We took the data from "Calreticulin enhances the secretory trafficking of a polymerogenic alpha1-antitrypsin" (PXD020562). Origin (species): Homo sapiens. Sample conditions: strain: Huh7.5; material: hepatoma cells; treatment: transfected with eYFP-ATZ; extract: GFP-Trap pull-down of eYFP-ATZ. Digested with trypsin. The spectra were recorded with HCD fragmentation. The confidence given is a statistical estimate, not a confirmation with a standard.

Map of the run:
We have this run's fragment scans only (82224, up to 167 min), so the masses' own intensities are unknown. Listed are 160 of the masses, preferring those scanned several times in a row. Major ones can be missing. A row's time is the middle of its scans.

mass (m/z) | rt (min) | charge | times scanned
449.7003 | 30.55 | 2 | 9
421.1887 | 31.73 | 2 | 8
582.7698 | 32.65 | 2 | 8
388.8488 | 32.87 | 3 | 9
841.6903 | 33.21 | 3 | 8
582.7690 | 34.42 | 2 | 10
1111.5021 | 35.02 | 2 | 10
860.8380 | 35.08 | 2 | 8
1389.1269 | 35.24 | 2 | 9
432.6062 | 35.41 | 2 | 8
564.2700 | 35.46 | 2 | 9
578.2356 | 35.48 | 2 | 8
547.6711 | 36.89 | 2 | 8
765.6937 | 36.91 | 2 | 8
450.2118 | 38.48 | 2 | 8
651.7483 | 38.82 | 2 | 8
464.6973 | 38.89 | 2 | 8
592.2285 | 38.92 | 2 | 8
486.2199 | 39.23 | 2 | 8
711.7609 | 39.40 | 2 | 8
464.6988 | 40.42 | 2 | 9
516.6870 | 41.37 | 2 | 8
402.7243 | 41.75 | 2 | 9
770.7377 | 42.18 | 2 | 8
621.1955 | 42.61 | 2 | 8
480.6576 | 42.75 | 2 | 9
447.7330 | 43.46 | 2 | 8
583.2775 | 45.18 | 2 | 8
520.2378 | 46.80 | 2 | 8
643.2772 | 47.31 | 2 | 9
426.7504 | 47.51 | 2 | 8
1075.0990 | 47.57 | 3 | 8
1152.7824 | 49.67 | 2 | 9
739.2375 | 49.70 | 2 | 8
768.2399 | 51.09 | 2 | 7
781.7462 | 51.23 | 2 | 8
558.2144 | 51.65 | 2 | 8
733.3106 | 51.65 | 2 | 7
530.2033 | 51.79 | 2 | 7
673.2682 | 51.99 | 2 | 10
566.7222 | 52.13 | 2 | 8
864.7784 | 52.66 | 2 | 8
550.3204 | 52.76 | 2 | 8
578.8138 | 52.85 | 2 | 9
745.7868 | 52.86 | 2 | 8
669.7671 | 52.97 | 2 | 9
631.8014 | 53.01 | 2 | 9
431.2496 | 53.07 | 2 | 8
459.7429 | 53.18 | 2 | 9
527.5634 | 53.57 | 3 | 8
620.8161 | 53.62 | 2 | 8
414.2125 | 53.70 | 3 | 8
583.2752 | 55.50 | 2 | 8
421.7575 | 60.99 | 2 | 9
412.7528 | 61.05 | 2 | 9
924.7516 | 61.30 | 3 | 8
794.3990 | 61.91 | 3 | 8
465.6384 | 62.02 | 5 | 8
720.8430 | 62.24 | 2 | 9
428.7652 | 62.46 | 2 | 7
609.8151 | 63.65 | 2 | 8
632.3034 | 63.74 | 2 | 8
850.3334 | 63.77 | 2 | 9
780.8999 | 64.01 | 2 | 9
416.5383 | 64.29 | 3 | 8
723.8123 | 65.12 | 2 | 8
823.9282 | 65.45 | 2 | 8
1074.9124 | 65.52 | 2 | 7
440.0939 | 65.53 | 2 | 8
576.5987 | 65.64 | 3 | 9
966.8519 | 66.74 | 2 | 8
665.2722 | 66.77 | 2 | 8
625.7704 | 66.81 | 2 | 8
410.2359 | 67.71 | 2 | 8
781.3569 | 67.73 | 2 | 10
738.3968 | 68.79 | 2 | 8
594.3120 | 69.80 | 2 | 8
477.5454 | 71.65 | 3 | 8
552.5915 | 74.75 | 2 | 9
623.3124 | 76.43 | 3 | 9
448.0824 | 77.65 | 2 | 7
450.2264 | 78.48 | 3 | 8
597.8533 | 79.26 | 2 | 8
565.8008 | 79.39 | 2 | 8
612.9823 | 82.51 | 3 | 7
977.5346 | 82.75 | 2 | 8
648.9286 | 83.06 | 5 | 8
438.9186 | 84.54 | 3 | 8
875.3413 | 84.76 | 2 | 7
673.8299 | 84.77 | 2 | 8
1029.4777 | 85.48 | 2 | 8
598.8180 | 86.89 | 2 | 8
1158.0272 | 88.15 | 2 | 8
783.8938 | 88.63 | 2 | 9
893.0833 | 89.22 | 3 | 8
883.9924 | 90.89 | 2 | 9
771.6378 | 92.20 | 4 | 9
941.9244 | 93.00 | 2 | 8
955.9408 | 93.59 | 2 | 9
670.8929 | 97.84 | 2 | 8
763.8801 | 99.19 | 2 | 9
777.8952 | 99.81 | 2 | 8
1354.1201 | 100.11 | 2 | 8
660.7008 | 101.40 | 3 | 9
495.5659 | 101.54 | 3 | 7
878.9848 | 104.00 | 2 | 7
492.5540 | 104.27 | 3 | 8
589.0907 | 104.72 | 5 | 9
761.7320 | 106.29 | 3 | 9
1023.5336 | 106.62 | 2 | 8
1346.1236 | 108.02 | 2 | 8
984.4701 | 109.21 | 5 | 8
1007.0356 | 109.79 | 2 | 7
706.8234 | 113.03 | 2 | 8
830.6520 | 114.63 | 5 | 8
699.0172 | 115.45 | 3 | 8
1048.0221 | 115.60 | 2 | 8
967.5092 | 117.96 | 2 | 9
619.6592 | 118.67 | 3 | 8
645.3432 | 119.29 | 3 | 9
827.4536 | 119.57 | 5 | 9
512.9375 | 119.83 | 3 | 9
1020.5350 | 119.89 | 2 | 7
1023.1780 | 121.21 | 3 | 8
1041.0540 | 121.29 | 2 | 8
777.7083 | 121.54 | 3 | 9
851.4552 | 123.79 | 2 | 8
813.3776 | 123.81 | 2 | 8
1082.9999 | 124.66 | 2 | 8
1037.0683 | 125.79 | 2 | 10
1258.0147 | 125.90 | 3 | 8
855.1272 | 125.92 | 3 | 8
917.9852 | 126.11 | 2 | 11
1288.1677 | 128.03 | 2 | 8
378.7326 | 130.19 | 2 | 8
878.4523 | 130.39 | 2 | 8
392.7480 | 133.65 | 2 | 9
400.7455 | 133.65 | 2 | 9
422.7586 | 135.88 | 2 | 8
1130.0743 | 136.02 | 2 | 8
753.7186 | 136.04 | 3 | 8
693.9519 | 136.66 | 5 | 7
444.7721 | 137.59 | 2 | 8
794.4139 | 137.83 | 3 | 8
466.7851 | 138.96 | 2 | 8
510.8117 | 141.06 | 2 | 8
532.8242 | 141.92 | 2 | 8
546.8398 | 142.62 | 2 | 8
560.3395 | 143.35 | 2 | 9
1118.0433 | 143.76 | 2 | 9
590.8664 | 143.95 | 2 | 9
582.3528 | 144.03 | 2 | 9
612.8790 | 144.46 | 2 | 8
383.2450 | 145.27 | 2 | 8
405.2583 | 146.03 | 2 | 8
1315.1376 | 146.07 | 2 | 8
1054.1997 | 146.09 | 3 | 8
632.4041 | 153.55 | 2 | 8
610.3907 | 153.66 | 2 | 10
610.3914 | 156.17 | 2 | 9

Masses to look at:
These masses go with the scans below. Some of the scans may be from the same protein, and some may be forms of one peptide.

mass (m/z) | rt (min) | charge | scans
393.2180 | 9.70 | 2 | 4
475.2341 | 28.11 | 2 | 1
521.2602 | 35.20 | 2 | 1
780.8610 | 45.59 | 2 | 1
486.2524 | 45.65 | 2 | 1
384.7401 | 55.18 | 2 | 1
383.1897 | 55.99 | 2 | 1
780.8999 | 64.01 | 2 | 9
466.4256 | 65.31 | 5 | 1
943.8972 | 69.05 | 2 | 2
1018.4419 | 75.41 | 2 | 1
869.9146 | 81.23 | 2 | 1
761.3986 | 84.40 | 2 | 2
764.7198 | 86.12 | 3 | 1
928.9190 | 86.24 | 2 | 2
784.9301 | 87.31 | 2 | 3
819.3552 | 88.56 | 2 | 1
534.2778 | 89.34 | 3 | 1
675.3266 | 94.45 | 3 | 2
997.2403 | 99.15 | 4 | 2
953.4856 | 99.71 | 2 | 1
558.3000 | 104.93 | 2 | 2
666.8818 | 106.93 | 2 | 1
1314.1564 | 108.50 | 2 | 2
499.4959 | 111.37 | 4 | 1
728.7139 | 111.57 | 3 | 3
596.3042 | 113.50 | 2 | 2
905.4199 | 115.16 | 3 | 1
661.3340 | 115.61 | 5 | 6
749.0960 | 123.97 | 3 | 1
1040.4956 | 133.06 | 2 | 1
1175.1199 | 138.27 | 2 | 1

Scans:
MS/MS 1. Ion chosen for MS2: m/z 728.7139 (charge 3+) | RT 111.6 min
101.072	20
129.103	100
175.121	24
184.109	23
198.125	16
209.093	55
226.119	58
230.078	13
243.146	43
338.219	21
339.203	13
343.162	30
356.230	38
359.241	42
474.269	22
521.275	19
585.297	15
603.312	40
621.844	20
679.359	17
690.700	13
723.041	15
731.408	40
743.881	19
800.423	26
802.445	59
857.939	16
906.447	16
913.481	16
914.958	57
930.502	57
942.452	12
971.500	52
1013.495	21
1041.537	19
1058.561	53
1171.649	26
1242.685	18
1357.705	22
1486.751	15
Sequence: NKLNDLEDALQQAKEDLAR - confident, 99%
From: Keratin, type II cytoskeletal 1 (KRT1, P04264) (or a close relative), a common contaminant
Peak labels: 101.07 -> imm. Q; 175.12 -> y1+; 226.12 -> b2-NH3+; 230.08 -> internal ND; 243.15 -> b2+; 338.22 -> b3-H2O+; 339.20 -> b3-NH3+; 343.16 -> internal LND; 356.23 -> b3+; 359.24 -> y3+; 474.27 -> y4+; 521.28 -> y9-NH3++; 585.30 -> b5+; 603.31 -> y5+; 621.84 -> y11++; 679.36 -> y12++; 690.70 -> y18+++; 723.04 -> p-NH3+++; 731.41 -> y6+; 743.88 -> y13++; 800.42 -> y14++; 802.45 -> y7+; 857.94 -> y15++; 906.45 -> y16-NH3++; 913.48 -> y8-NH3+; 914.96 -> y16++; 930.50 -> y8+; 942.45 -> b8+; 971.50 -> y17++; 1013.50 -> b9+; 1041.54 -> y9-NH3+; 1058.56 -> y9+; 1171.65 -> y10+; 1242.69 -> y11+; 1357.71 -> y12+; 1486.75 -> y13+

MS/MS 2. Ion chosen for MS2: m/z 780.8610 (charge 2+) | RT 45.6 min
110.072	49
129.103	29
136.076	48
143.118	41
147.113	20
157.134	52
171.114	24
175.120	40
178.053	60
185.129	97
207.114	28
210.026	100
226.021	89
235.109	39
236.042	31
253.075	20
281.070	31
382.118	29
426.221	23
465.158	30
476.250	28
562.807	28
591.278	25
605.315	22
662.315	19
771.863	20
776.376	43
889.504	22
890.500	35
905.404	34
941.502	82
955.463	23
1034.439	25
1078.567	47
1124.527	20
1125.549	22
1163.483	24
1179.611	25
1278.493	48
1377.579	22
Sequence: C[Pyro-carbamidomethyl]HTTHSMALIHNR - likely, 75%
From: DNA replication licensing factor MCM4 (MCM4, P33991), if the peptide is right
Peak labels: 110.07 -> imm. H; 175.12 -> y1+; 253.08 -> a2+; 281.07 -> b2+; 382.12 -> b3+; 426.22 -> y3+; 465.16 -> b4-H2O+; 771.86 -> p-H2O++; 941.50 -> y8+; 1078.57 -> y9+; 1179.61 -> y10+

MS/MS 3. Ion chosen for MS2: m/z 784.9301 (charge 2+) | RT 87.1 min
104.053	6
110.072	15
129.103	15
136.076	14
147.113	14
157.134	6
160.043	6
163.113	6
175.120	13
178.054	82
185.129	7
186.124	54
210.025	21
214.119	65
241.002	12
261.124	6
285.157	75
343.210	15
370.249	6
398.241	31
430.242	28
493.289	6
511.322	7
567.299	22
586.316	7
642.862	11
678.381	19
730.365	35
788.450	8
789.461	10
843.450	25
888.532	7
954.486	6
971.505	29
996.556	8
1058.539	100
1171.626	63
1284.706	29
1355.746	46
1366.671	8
Sequence: NVALLSQLYHSPAR - confident, 99%
From: ELAV-like protein 1 (ELAVL1, Q15717)
Peak labels: 110.07 -> imm. H; 136.08 -> imm. Y; 157.13 -> internal AL-CO; 175.12 -> y1+; 185.13 -> internal AL; 186.12 -> a2+; 214.12 -> b2+; 285.16 -> b3+; 343.21 -> y3+; 398.24 -> b4+; 430.24 -> y4+; 511.32 -> b5+; 567.30 -> y5+; 586.32 -> y10++; 642.86 -> y11++; 678.38 -> y12++; 730.37 -> y6+; 843.45 -> y7+; 954.49 -> y8-NH3+; 971.51 -> y8+; 1058.54 -> y9+; 1171.63 -> y10+; 1284.71 -> y11+; 1355.75 -> y12+

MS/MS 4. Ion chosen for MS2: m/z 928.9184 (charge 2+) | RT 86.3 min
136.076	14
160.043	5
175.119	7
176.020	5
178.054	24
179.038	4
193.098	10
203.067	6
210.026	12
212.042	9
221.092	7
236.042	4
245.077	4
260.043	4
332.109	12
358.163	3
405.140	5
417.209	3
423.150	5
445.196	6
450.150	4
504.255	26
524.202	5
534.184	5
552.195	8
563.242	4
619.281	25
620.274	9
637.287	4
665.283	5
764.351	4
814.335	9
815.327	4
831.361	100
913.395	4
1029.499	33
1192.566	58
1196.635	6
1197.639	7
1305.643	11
Sequence: GYSDEIYVVPDDSQNR - confident, 99%
From: Rho GTPase-activating protein 5 (ARHGAP5, Q13017)
Peak labels: 136.08 -> imm. Y; 175.12 -> y1+; 193.10 -> a2+; 203.07 -> internal SD; 221.09 -> b2+; 245.08 -> internal DE; 332.11 -> internal SDE; 358.16 -> internal DEI; 405.14 -> b4-H2O+; 423.15 -> b4+; 445.20 -> internal SDEI; 504.26 -> y4+; 524.20 -> a5+; 534.18 -> b5-H2O+; 552.20 -> b5+; 619.28 -> y5+; 637.29 -> a6+; 665.28 -> b6+; 814.34 -> y7-NH3+; 831.36 -> y7+; 913.40 -> y8-NH3+; 1029.50 -> y9+; 1192.57 -> y10+; 1305.64 -> y11+

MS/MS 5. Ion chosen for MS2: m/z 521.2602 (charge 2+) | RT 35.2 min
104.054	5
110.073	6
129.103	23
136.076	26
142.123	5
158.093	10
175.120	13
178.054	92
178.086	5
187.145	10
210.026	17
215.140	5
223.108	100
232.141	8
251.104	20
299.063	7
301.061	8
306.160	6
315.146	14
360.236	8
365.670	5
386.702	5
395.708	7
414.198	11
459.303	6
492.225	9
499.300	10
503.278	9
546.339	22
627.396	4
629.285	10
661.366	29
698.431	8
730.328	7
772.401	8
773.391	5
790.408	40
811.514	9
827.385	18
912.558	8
Sequence: LTPTHGEMR - confident, 99%
From: ATP-binding cassette sub-family F member 1 (ABCF1, Q8NE71)
Peak labels: 104.05 -> imm. M; 110.07 -> imm. H; 158.09 -> y1-NH3+; 175.12 -> y1+; 187.15 -> a2+; 215.14 -> b2+; 306.16 -> y2+; 315.15 -> y5++; 365.67 -> y6++; 414.20 -> y7++; 492.23 -> y4+; 629.29 -> y5+; 730.33 -> y6+; 827.39 -> y7+

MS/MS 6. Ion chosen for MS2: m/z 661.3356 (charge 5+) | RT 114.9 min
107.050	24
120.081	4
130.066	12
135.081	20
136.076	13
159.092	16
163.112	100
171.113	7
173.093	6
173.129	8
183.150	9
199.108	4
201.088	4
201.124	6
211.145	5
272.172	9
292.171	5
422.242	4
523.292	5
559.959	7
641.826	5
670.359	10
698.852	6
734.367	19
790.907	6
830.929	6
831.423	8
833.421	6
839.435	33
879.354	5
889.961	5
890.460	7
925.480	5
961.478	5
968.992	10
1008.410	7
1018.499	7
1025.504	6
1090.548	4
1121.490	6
Sequence: ISEEQQQLQQALAPAQASSNSSTPTRMRSR isolated at M+2 - unlikely, 20% / AVEPAQQYDM[Oxidation]FNIYIKRAAEIYGVTHTR isolated at M+2 - unlikely, 15%
From: Golgin subfamily A member 4 (GOLGA4, Q13439), if the peptide is right
Peak labels, taking the likeliest candidate: 173.13 -> a2+; 201.12 -> b2+; 833.42 -> y15++

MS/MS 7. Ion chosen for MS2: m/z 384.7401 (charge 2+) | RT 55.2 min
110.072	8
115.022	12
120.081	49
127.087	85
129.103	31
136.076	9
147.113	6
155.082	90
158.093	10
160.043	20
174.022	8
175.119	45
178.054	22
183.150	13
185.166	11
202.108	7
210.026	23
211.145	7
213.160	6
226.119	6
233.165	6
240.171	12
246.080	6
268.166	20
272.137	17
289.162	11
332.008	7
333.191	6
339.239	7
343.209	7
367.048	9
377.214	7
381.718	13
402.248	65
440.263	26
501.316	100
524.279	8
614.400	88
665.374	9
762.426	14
Sequence: GPLVINR - likely, 70% / GPLVLNR - unlikely, 30%
From: TRPM8 channel-associated factor 1 (TCAF1, Q9Y4C2) (or a close relative)
Peak labels, taking the likeliest candidate: 127.09 -> a2+; 155.08 -> b2+; 158.09 -> y1-NH3+; 175.12 -> y1+; 183.15 -> internal PL-CO; 185.17 -> internal LV-CO; 211.15 -> internal PL; 213.16 -> internal LV; 240.17 -> a3+; 268.17 -> b3+; 272.14 -> y2-NH3+; 289.16 -> y2+; 402.25 -> y3+; 501.32 -> y4+; 614.40 -> y5+

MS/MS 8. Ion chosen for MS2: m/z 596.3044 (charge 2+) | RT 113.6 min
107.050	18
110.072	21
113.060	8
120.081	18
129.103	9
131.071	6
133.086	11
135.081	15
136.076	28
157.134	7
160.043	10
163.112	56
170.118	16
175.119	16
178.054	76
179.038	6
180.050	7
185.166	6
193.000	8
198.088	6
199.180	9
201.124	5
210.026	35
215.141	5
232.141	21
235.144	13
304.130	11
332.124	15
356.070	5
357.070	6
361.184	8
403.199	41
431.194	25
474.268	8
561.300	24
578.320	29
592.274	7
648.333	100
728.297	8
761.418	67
Sequence: [Gln->pyro-Glu]-QGYVLSSIEGR - confident, 99%
From: Mitotic checkpoint protein BUB3 (BUB3, O43684)
Peak labels: 136.08 -> imm. Y; 175.12 -> y1+; 201.12 -> internal LS; 232.14 -> y2+; 304.13 -> a3+; 332.12 -> b3+; 361.18 -> y3+; 403.20 -> a4+; 431.19 -> b4+; 474.27 -> y4+; 561.30 -> y5+; 648.33 -> y6+; 761.42 -> y7+

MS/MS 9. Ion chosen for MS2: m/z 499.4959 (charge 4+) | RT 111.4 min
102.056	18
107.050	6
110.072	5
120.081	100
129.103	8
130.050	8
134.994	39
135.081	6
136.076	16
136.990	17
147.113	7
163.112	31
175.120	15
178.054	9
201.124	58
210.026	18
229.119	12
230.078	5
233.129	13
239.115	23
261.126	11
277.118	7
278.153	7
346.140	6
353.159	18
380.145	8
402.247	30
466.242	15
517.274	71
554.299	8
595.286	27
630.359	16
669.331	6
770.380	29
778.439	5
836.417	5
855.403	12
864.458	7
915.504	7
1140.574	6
Sequence: THNLEPYFESFIN[Deamidated]NLR - confident, 98%
From: Keratin, type II cytoskeletal 1 (KRT1, P04264) (or a close relative), a common contaminant
Peak labels: 102.06 -> imm. E; 110.07 -> imm. H; 120.08 -> imm. F; 136.08 -> imm. Y; 175.12 -> y1+; 201.12 -> internal IN[Deamidated]-CO; 229.12 -> internal IN[Deamidated]; 230.08 -> internal N[Deamidated]N; 233.13 -> internal PY-CO; 239.12 -> b2+; 261.13 -> internal PY; 277.12 -> internal FE; 353.16 -> b3+; 402.25 -> y3+; 466.24 -> b4+; 517.27 -> y4+; 595.29 -> b5+; 630.36 -> y5+; 855.40 -> b7+; 864.46 -> y7+; 1140.57 -> y9+

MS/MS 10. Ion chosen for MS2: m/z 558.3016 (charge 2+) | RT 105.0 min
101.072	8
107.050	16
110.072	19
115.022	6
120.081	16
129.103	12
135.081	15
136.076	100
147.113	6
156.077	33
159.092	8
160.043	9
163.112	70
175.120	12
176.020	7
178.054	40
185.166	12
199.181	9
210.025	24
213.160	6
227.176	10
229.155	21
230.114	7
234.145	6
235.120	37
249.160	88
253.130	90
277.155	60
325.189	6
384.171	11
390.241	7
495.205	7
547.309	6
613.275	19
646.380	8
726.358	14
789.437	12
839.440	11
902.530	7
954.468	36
Sequence: LYLLTQMPH - confident, 99%
From: TRPM8 channel-associated factor 1 (TCAF1, Q9Y4C2)
Peak labels: 101.07 -> imm. Q; 110.07 -> imm. H; 136.08 -> imm. Y; 156.08 -> y1+; 199.18 -> internal LL-CO; 227.18 -> internal LL; 230.11 -> internal TQ; 235.12 -> y2-H2O+; 249.16 -> a2+; 253.13 -> y2+; 277.16 -> b2+; 384.17 -> y3+; 390.24 -> b3+; 495.21 -> y4-NH3+; 613.28 -> y5+; 726.36 -> y6+; 839.44 -> y7+

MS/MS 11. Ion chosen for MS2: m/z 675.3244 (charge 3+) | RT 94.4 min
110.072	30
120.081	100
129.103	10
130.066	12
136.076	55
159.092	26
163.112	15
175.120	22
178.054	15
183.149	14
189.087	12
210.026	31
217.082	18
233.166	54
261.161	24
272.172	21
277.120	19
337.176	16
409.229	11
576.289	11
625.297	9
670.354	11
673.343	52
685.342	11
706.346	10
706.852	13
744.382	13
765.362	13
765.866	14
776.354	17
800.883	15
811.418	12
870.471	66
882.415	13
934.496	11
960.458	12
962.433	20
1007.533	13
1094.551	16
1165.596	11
Sequence: FLYAC[Carbamidomethyl]GFASHPNEELLR - probable, 90%
From: Microsomal triglyceride transfer protein large subunit (MTTP, P55157)
Peak labels: 110.07 -> imm. H; 120.08 -> imm. F; 136.08 -> imm. Y; 175.12 -> y1+; 233.17 -> a2+; 261.16 -> b2+; 685.34 -> y12++; 765.36 -> y13++; 765.87 -> y13++ iso1; 800.88 -> y14++; 870.47 -> y7+; 882.42 -> y15++; 1007.53 -> y8+; 1094.55 -> y9+; 1165.60 -> y10+

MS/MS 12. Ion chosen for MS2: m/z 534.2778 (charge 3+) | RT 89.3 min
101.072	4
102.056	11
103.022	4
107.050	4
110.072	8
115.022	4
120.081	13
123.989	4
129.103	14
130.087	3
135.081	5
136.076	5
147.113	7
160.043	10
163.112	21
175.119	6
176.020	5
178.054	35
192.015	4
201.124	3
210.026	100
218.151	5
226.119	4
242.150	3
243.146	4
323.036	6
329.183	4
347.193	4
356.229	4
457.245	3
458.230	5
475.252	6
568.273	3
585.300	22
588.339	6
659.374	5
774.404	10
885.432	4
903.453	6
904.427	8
Compared with scan 1, this peptide measures about 583.31 Da lighter. Recurring here: that scan's b2+, b3+ and b5+. Moved by the same mass: that scan's y8+ to 347.19 (y3+ here), y9+ to 475.25 (y4+ here), y10+ to 588.34 (y5+ here), y11+ to 659.37 (y6+ here), y12+ to 774.40 (y7+ here).
Sequence: NKLNDLEDALQQ[Deamidated]AK - probable, 95%
From: Keratin, type II cytoskeletal 1 (KRT1, P04264) (or a close relative), a common contaminant
Peak labels: 101.07 -> imm. Q; 102.06 -> imm. E; 129.10 -> y1-H2O+; 130.09 -> y1-NH3+; 147.11 -> y1+; 201.12 -> y2-NH3+; 218.15 -> y2+; 226.12 -> b2-NH3+; 243.15 -> b2+; 329.18 -> y3-H2O+; 347.19 -> y3+; 356.23 -> b3+; 457.25 -> y4-H2O+; 458.23 -> y4-NH3+; 475.25 -> y4+; 568.27 -> b5-NH3+; 585.30 -> b5+; 588.34 -> y5+; 659.37 -> y6+; 774.40 -> y7+; 885.43 -> y8-H2O+; 903.45 -> y8+

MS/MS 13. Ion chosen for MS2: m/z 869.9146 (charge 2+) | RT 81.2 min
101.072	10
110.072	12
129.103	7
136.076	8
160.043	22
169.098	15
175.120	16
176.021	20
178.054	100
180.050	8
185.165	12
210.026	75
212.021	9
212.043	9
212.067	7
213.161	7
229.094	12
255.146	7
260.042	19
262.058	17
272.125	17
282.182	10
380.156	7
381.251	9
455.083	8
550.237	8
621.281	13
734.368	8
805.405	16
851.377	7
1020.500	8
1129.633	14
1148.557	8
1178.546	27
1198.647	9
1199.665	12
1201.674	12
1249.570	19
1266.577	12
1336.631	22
Sequence: TTSISAGNEEFQDAIR - probable, 90%
From: Centrosomal protein of 76 kDa (CEP76, Q8TAP6)
Peak labels: 101.07 -> imm. Q; 175.12 -> y1+; 272.13 -> b3-H2O+; 1178.55 -> y10+; 1249.57 -> y11+; 1336.63 -> y12+

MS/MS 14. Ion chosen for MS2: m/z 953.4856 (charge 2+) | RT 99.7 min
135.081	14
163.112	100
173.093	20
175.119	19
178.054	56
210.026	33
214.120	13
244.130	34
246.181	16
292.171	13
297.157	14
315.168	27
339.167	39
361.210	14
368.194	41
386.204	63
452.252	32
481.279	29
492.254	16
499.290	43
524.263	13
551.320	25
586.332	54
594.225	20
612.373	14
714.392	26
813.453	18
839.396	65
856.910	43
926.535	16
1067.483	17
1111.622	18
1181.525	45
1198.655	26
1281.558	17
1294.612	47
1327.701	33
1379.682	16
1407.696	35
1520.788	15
Sequence: TAAAAIILNNNPSYMDVK - probable, 90%
From: Microsomal triglyceride transfer protein large subunit (MTTP, P55157)
Peak labels: 173.09 -> b2+; 214.12 -> internal AAA; 244.13 -> b3+; 246.18 -> y2+; 297.16 -> b4-H2O+; 315.17 -> b4+; 361.21 -> y3+; 368.19 -> b5-H2O+; 386.20 -> b5+; 481.28 -> b6-H2O+; 492.25 -> y4+; 499.29 -> b6+; 594.23 -> internal PSYMD; 612.37 -> b7+; 839.40 -> y7+; 1067.48 -> y9+; 1181.53 -> y10+; 1294.61 -> y11+; 1407.70 -> y12+; 1520.79 -> y13+

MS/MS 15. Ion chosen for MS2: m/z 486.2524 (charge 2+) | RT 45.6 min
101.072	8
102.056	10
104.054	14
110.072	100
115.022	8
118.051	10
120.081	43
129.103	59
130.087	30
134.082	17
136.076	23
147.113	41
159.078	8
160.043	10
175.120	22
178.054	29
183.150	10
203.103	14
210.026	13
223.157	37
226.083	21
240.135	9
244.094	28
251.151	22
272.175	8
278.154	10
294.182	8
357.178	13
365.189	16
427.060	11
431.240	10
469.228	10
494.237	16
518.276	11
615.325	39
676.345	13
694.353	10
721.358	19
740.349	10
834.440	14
Sequence: HINELSMK - confident, 99%
From: TBC1 domain family member 15 (TBC1D15, Q8TC07)
Peak labels: 102.06 -> imm. E; 104.05 -> imm. M; 110.07 -> imm. H; 129.10 -> y1-H2O+; 130.09 -> y1-NH3+; 147.11 -> y1+; 223.16 -> a2+; 226.08 -> internal NE-H2O; 244.09 -> internal NE; 251.15 -> b2+; 278.15 -> y2+; 357.18 -> internal INE; 494.24 -> b4+; 676.35 -> b6-H2O+; 694.35 -> b6+; 721.36 -> y6+; 834.44 -> y7+

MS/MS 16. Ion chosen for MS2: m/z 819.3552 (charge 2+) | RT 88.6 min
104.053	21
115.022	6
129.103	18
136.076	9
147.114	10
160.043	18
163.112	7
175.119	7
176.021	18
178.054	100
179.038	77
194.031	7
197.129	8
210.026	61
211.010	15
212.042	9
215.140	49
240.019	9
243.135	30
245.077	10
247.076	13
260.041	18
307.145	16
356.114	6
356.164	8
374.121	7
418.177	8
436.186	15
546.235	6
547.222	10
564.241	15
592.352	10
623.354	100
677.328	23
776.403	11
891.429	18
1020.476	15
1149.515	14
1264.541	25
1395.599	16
Sequence: ELMDEEDVLQEC[Carbamidomethyl]K - confident, 99%
From: Serine/threonine-protein phosphatase 6 regulatory subunit 3 (PPP6R3, Q5H9R7)
Peak labels: 104.05 -> imm. M; 129.10 -> y1-H2O+; 147.11 -> y1+; 215.14 -> a2+; 243.14 -> b2+; 307.15 -> y2+; 356.11 -> internal DEE-H2O; 356.16 -> b3-H2O+; 374.12 -> internal DEE; 418.18 -> y3-H2O+; 436.19 -> y3+; 546.24 -> y4-H2O+; 547.22 -> y4-NH3+; 564.24 -> y4+; 677.33 -> y5+; 776.40 -> y6+; 891.43 -> y7+; 1020.48 -> y8+; 1149.52 -> y9+; 1264.54 -> y10+; 1395.60 -> y11+

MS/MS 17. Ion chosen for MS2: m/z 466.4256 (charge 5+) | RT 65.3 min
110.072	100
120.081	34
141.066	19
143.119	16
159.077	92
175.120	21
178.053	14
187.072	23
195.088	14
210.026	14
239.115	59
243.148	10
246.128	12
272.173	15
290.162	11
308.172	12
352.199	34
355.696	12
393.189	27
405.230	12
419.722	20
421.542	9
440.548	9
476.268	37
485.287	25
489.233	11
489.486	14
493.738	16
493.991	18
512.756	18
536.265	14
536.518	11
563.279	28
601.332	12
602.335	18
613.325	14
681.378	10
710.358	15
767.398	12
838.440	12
Sequence: DAGLHC[Carbamidomethyl]LELGHTGEAGPHAMVR - confident, 99%
From: Phosphoribosylformylglycinamidine synthase (PFAS, O15067)
Peak labels: 110.07 -> imm. H; 159.08 -> a2+; 175.12 -> y1+; 187.07 -> b2+; 195.09 -> internal GH; 239.12 -> internal HT; 308.17 -> internal GLH; 355.70 -> y6++; 405.23 -> y3+; 419.72 -> y8++; 421.54 -> y12+++; 440.55 -> y13+++; 476.27 -> y4+; 512.76 -> y10++; 536.27 -> internal PHAMV; 563.28 -> y11++; 613.33 -> y5+; 767.40 -> y7+; 838.44 -> y8+

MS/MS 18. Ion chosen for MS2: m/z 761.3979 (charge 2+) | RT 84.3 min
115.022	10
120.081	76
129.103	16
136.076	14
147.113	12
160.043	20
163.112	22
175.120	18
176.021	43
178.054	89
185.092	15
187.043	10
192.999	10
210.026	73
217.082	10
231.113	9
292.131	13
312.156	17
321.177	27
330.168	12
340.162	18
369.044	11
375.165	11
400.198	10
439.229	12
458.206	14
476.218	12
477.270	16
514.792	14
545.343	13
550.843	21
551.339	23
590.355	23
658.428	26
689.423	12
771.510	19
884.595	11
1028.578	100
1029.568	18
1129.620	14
Sequence: SGFTTPNQVLGVSSK - confident, 99%
From: Microsomal triglyceride transfer protein large subunit (MTTP, P55157)
Peak labels: 120.08 -> imm. F; 129.10 -> y1-H2O+; 147.11 -> y1+; 292.13 -> b3+; 321.18 -> y3+; 340.16 -> internal PNQ; 375.17 -> b4-H2O+; 439.23 -> internal PNQV; 476.22 -> b5-H2O+; 477.27 -> y5+; 514.79 -> y10++; 590.36 -> y6+; 689.42 -> y7+; 1028.58 -> y10+; 1129.62 -> y11+

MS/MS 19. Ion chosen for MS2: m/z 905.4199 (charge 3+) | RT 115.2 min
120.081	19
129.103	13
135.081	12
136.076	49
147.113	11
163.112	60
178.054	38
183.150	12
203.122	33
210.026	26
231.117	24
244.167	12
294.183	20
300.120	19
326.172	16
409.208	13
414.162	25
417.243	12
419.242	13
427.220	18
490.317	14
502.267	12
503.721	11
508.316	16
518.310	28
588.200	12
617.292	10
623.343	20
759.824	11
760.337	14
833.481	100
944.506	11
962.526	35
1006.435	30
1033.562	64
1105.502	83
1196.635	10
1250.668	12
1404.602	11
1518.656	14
Sequence: VPLAHPEDMDPSDNYAEPIDTIFK - probable, 90%
From: Rho GTPase-activating protein 5 (ARHGAP5, Q13017)
Peak labels: 120.08 -> imm. F; 129.10 -> y1-H2O+; 136.08 -> imm. Y; 147.11 -> y1+; 294.18 -> y2+; 300.12 -> internal DPS; 326.17 -> internal PID; 414.16 -> internal PSDN; 417.24 -> y7++; 419.24 -> internal PLAH; 427.22 -> internal PIDT; 490.32 -> a5+; 508.32 -> y4+; 518.31 -> b5+; 588.20 -> internal PEDMD; 623.34 -> y5+; 759.82 -> b14++; 833.48 -> y7+; 944.51 -> y8-H2O+; 962.53 -> y8+; 1033.56 -> y9+; 1105.50 -> b10+; 1196.64 -> y10+; 1404.60 -> b13+; 1518.66 -> b14+

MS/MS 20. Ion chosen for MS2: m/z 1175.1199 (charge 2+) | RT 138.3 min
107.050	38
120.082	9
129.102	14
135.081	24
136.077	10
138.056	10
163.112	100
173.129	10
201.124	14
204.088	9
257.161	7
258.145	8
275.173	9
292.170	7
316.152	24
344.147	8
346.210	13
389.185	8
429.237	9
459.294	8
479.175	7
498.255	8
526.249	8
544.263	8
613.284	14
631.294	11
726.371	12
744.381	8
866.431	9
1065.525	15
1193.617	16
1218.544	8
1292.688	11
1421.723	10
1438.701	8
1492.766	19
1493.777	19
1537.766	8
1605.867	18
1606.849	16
Sequence: SLDLDSIIAEVKAQYEDIAQK - probable, 90%
From: Keratin, type II cytoskeletal 1 (KRT1, P04264) (or a close relative), a common contaminant
Peak labels: 129.10 -> y1-H2O+; 136.08 -> imm. Y; 173.13 -> a2+; 201.12 -> b2+; 257.16 -> y2-H2O+; 258.15 -> y2-NH3+; 275.17 -> y2+; 316.15 -> b3+; 344.15 -> internal DLD; 346.21 -> y3+; 429.24 -> b4+; 459.29 -> y4+; 526.25 -> b5-H2O+; 544.26 -> b5+; 613.28 -> b6-H2O+; 631.29 -> b6+; 726.37 -> b7-H2O+; 744.38 -> b7+; 866.43 -> y7+; 1065.53 -> y9+; 1193.62 -> y10+; 1292.69 -> y11+; 1421.72 -> y12+; 1492.77 -> y13+; 1493.78 -> y13+ iso1; 1605.87 -> y14+

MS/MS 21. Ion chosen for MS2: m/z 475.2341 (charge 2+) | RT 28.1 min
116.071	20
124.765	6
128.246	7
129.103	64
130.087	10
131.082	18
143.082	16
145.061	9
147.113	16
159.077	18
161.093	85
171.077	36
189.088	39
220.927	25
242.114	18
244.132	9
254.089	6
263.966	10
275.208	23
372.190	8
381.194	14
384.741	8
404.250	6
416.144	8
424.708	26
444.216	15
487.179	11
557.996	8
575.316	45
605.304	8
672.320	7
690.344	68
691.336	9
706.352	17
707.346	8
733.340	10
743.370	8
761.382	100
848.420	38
Sequence: TSADGNEKK - confident, 99%
From: 14-3-3 protein gamma (YWHAG, P61981)
Peak labels: 129.10 -> y1-H2O+; 130.09 -> y1-NH3+; 131.08 -> internal SA-CO; 147.11 -> y1+; 159.08 -> internal SA; 161.09 -> a2+; 171.08 -> b2-H2O+; 189.09 -> b2+; 242.11 -> b3-H2O+; 275.21 -> y2+; 372.19 -> y7-H2O++; 381.19 -> y7++; 404.25 -> y3+; 416.14 -> internal DGNE; 424.71 -> y8++; 575.32 -> y5+; 690.34 -> y6+; 743.37 -> y7-H2O+; 761.38 -> y7+; 848.42 -> y8+

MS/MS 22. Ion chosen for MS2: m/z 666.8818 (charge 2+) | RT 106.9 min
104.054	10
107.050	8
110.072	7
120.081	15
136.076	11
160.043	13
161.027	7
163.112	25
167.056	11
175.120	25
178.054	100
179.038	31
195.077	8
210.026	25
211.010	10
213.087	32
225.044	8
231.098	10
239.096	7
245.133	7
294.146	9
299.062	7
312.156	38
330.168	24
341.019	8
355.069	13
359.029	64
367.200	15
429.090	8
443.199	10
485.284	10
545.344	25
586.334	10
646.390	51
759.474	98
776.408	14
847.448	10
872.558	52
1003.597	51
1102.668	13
Sequence: ETVMIITGTLVR - confident, 99%
From: Microsomal triglyceride transfer protein large subunit (MTTP, P55157)
Peak labels: 104.05 -> imm. M; 175.12 -> y1+; 213.09 -> b2-H2O+; 231.10 -> b2+; 245.13 -> internal MI; 312.16 -> b3-H2O+; 330.17 -> b3+; 443.20 -> b4-H2O+; 545.34 -> y5+; 646.39 -> y6+; 759.47 -> y7+; 872.56 -> y8+; 1003.60 -> y9+; 1102.67 -> y10+

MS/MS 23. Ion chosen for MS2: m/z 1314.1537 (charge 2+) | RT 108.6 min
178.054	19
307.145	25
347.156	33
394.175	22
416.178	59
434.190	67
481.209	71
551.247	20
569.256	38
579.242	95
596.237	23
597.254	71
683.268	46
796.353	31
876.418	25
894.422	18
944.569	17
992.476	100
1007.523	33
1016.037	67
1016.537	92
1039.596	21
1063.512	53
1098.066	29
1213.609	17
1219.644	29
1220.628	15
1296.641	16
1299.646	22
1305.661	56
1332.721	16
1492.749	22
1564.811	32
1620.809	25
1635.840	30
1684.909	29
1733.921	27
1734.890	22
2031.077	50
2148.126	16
Sequence: unassigned

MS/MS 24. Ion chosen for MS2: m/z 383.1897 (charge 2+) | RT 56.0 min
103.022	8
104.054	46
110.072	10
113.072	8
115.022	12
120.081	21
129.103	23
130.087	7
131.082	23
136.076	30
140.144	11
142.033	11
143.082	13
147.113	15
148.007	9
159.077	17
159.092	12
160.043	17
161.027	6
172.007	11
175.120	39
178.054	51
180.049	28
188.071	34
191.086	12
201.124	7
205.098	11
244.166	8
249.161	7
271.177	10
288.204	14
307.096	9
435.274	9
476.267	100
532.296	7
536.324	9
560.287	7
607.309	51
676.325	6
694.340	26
Sequence: ASMGMLR - confident, 99%
From: Rho GTPase-activating protein 5 (ARHGAP5, Q13017)
Peak labels: 104.05 -> imm. M; 131.08 -> a2+; 159.08 -> b2+; 175.12 -> y1+; 271.18 -> y2-NH3+; 288.20 -> y2+; 476.27 -> y4+; 607.31 -> y5+; 676.33 -> y6-H2O+; 694.34 -> y6+

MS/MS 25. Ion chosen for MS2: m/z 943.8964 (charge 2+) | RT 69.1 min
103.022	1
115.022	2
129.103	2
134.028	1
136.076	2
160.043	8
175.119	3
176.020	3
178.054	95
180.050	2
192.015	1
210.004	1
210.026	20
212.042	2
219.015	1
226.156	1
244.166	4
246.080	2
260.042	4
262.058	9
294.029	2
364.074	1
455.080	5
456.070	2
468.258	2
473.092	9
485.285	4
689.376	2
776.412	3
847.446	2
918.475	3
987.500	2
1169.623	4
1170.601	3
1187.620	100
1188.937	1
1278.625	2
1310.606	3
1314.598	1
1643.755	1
Sequence: unidentified

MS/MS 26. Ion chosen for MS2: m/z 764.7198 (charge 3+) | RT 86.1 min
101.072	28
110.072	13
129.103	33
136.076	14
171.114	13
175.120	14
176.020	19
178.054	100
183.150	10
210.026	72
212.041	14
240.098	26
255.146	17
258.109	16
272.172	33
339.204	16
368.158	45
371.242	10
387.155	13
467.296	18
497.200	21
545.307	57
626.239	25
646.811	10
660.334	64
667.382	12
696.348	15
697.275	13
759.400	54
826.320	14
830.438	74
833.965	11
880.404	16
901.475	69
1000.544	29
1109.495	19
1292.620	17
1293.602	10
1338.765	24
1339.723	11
Sequence: [Gln->pyro-Glu]-QQQEEAEKPLQVAAVDSSVPR - confident, 99%
From: Myeloid differentiation primary response protein MyD88 (MYD88, Q99836)
Peak labels: 101.07 -> imm. Q; 171.11 -> internal VA; 175.12 -> y1+; 240.10 -> b2+; 255.15 -> y2-NH3+; 258.11 -> internal QE; 272.17 -> y2+; 339.20 -> internal PLQ; 368.16 -> b3+; 371.24 -> y3+; 387.16 -> internal QEE; 467.30 -> internal KPLQ; 497.20 -> b4+; 545.31 -> y5+; 626.24 -> b5+; 646.81 -> b11++; 660.33 -> y6+; 696.35 -> b12++; 697.28 -> b6+; 759.40 -> y7+; 826.32 -> b7+; 830.44 -> y8+; 833.97 -> y16++; 901.48 -> y9+; 1000.54 -> y10+; 1292.62 -> b11+

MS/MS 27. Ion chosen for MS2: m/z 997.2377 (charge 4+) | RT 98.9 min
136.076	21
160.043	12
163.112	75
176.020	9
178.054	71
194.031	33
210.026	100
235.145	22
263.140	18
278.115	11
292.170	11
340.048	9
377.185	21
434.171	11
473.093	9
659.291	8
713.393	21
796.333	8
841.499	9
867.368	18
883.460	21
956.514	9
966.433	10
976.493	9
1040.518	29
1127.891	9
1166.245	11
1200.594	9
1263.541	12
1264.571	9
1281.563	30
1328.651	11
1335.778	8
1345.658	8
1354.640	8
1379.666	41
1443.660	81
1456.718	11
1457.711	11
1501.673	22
Sequence: VYNLDFNPPHVHGIDDVTGEPLVQQEDDKPEAVAAR isolated at M+1 - likely, 75% / VYNLDFN[Deamidated]PPHVHGIDDVTGEPLVQQEDDKPEAVAAR - unlikely, 10%
From: Adenylate kinase 4, mitochondrial (AK4, P27144)
Peak labels, taking the likeliest candidate: 136.08 -> imm. Y; 235.15 -> a2+; 263.14 -> b2+; 377.19 -> b3+; 713.39 -> y7+; 841.50 -> y8+; 883.46 -> y16++; 956.51 -> y9+; 976.49 -> y18++; 1040.52 -> y29+++; 1200.59 -> y11+; 1328.65 -> y12+; 1456.72 -> y13+; 1457.71 -> b26++

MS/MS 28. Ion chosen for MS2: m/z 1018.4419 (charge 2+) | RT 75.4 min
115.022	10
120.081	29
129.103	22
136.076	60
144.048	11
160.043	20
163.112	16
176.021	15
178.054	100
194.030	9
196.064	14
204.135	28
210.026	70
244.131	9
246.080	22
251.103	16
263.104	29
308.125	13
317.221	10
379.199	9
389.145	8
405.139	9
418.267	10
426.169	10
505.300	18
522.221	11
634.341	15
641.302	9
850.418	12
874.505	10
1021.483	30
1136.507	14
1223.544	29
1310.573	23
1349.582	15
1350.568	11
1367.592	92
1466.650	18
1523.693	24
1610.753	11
Sequence: FDYSGVGSSDGNSEESTLGK - confident, 99%
From: Palmitoyl-protein thioesterase ABHD10, mitochondrial (ABHD10, Q9NUJ1)
Peak labels: 120.08 -> imm. F; 129.10 -> y1-H2O+; 136.08 -> imm. Y; 204.14 -> y2+; 244.13 -> internal SGV; 251.10 -> internal YS; 263.10 -> b2+; 308.13 -> internal YSG; 317.22 -> y3+; 418.27 -> y4+; 426.17 -> b3+; 505.30 -> y5+; 634.34 -> y6+; 850.42 -> y8+; 1021.48 -> y10+; 1136.51 -> y11+; 1223.54 -> y12+; 1310.57 -> y13+; 1349.58 -> y14-H2O+; 1350.57 -> y14-NH3+; 1367.59 -> y14+; 1466.65 -> y15+; 1523.69 -> y16+

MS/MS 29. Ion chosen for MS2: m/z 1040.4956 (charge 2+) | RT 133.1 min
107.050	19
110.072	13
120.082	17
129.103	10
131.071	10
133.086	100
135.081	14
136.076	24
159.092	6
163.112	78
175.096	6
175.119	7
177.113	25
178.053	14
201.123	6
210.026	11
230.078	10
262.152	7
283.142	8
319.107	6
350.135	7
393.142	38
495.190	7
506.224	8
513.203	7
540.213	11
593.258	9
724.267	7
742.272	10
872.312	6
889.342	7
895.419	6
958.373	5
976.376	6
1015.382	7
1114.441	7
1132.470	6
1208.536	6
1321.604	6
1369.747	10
Sequence: LNVDGFLLC[Carbamidomethyl]IDVSQGC[Carbamidomethyl]NR - possible, 60%
From: Rho GTPase-activating protein 5 (ARHGAP5, Q13017), if the peptide is right
Peak labels: 120.08 -> imm. F; 175.12 -> y1+; 506.22 -> y4+; 1208.54 -> y10+; 1321.60 -> y11+

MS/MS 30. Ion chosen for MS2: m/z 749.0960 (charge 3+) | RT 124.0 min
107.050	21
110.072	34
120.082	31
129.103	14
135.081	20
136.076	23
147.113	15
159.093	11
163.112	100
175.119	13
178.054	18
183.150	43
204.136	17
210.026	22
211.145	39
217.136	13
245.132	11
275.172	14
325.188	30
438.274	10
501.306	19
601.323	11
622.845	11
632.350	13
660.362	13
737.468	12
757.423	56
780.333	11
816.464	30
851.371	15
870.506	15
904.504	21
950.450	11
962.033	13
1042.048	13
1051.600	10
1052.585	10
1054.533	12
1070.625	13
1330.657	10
Sequence: IPLNPYLNLHSLLPASNLAGK - probable, 90%
From: Isoform 2 of Ribonucleoprotein PTB-binding 1 (RAVER1, Q8IY67-2)
Peak labels: 110.07 -> imm. H; 129.10 -> y1-H2O+; 136.08 -> imm. Y; 147.11 -> y1+; 183.15 -> a2+; 204.14 -> y2+; 211.15 -> b2+; 275.17 -> y3+; 325.19 -> internal PLN; 438.27 -> b4+; 622.85 -> b11-H2O++; 757.42 -> y8+; 870.51 -> y9+; 904.50 -> y17++; 1070.63 -> y11+

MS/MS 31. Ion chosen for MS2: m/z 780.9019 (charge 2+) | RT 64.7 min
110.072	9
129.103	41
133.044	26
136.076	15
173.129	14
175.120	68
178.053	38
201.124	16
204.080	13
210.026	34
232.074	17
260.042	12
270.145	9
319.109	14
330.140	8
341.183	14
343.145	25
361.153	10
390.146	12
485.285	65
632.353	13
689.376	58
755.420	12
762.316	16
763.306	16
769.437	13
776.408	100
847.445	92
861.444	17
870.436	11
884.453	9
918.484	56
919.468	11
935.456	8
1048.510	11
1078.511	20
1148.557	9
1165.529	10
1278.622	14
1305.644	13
Sequence: none found

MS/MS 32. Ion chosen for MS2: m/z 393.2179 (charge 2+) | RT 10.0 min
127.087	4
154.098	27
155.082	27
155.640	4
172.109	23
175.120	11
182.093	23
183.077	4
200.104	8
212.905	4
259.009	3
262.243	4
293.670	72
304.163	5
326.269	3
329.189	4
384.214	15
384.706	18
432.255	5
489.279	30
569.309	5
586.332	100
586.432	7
Sequence: AQPAKDR - probable, 85%
From: Solute carrier organic anion transporter family member 6A1 (SLCO6A1, Q86UG4)
Peak labels: 172.11 -> a2+; 175.12 -> y1+; 182.09 -> b2-H2O+; 183.08 -> b2-NH3+; 200.10 -> b2+; 293.67 -> y5++; 384.21 -> p-H2O++; 384.71 -> p-NH3++; 489.28 -> y4+; 569.31 -> y5-NH3+; 586.33 -> y5+

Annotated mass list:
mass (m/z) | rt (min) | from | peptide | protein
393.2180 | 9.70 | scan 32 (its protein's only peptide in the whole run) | AQPAKDR | SLCO6A1 (rests on one peptide)
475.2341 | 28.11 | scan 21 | TSADGNEKK | YWHAG
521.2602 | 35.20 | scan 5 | LTPTHGEMR | ABCF1
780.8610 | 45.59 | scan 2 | C[Pyro-carbamidomethyl]HTTHSMALIHNR (uncertain) | MCM4, if the peptide is right
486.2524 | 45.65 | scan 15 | HINELSMK | TBC1D15
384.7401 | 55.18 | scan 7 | GPLVINR (I or L uncertain) | TCAF1 (or a close relative)
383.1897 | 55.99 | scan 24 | ASMGMLR | ARHGAP5
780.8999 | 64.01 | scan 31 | unassigned | -
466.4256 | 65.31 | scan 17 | DAGLHC[Carbamidomethyl]LELGHTGEAGPHAMVR | PFAS
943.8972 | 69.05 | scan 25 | unassigned | -
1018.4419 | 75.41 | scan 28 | FDYSGVGSSDGNSEESTLGK | ABHD10
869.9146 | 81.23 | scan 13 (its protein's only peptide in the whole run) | TTSISAGNEEFQDAIR | CEP76 (rests on one peptide)
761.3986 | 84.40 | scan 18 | SGFTTPNQVLGVSSK | MTTP
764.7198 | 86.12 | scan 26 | [Gln->pyro-Glu]-QQQEEAEKPLQVAAVDSSVPR | MYD88
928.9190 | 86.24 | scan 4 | GYSDEIYVVPDDSQNR | ARHGAP5
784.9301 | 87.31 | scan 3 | NVALLSQLYHSPAR | ELAVL1
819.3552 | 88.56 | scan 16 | ELMDEEDVLQEC[Carbamidomethyl]K | PPP6R3
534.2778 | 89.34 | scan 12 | NKLNDLEDALQQ[Deamidated]AK | KRT1 (or a close relative), a contaminant
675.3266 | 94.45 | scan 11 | FLYAC[Carbamidomethyl]GFASHPNEELLR | MTTP
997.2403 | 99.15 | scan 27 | VYNLDFNPPHVHGIDDVTGEPLVQQEDDKPEAVAAR isolated at M+1 (modification uncertain) | AK4
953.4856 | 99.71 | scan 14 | TAAAAIILNNNPSYMDVK | MTTP
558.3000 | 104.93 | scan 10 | LYLLTQMPH | TCAF1
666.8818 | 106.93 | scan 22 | ETVMIITGTLVR | MTTP
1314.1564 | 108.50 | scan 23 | unassigned | -
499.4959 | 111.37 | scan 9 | THNLEPYFESFIN[Deamidated]NLR | KRT1 (or a close relative), a contaminant
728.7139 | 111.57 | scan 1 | NKLNDLEDALQQAKEDLAR | KRT1 (or a close relative), a contaminant
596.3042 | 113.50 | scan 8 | [Gln->pyro-Glu]-QGYVLSSIEGR | BUB3
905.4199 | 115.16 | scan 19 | VPLAHPEDMDPSDNYAEPIDTIFK | ARHGAP5
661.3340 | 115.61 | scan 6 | ISEEQQQLQQALAPAQASSNSSTPTRMRSR isolated at M+2 (only a guess) | GOLGA4, if the peptide is right
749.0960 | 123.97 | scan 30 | IPLNPYLNLHSLLPASNLAGK | RAVER1
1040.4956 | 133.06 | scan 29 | LNVDGFLLC[Carbamidomethyl]IDVSQGC[Carbamidomethyl]NR (uncertain) | ARHGAP5, if the peptide is right
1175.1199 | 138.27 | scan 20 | SLDLDSIIAEVKAQYEDIAQK | KRT1 (or a close relative), a contaminant

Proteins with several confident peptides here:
- Scans 1, 9, 12 and 20: 4 peptides of Keratin, type II cytoskeletal 1 (KRT1, P04264), a common contaminant. These scans cover residues 224-239, 344-364 and 442-460 of its 644 residues.
- Scans 4, 19 and 24: 3 peptides of Rho GTPase-activating protein 5 (ARHGAP5, Q13017). These scans cover residues 861-867, 1077-1100 and 1103-1118 of its 1502 residues. Scan 29 may belong here too.
- Scans 7 and 10: 2 peptides of TRPM8 channel-associated factor 1 (TCAF1, Q9Y4C2). These scans cover residues 590-596 and 913-921 of its 921 residues. 1 of the peptides could also come from a close relative.
- Scans 11, 14, 18 and 22: 4 peptides of Microsomal triglyceride transfer protein large subunit (MTTP, P55157). These scans cover residues 199-213, 393-409, 426-437 and 541-558 of its 894 residues.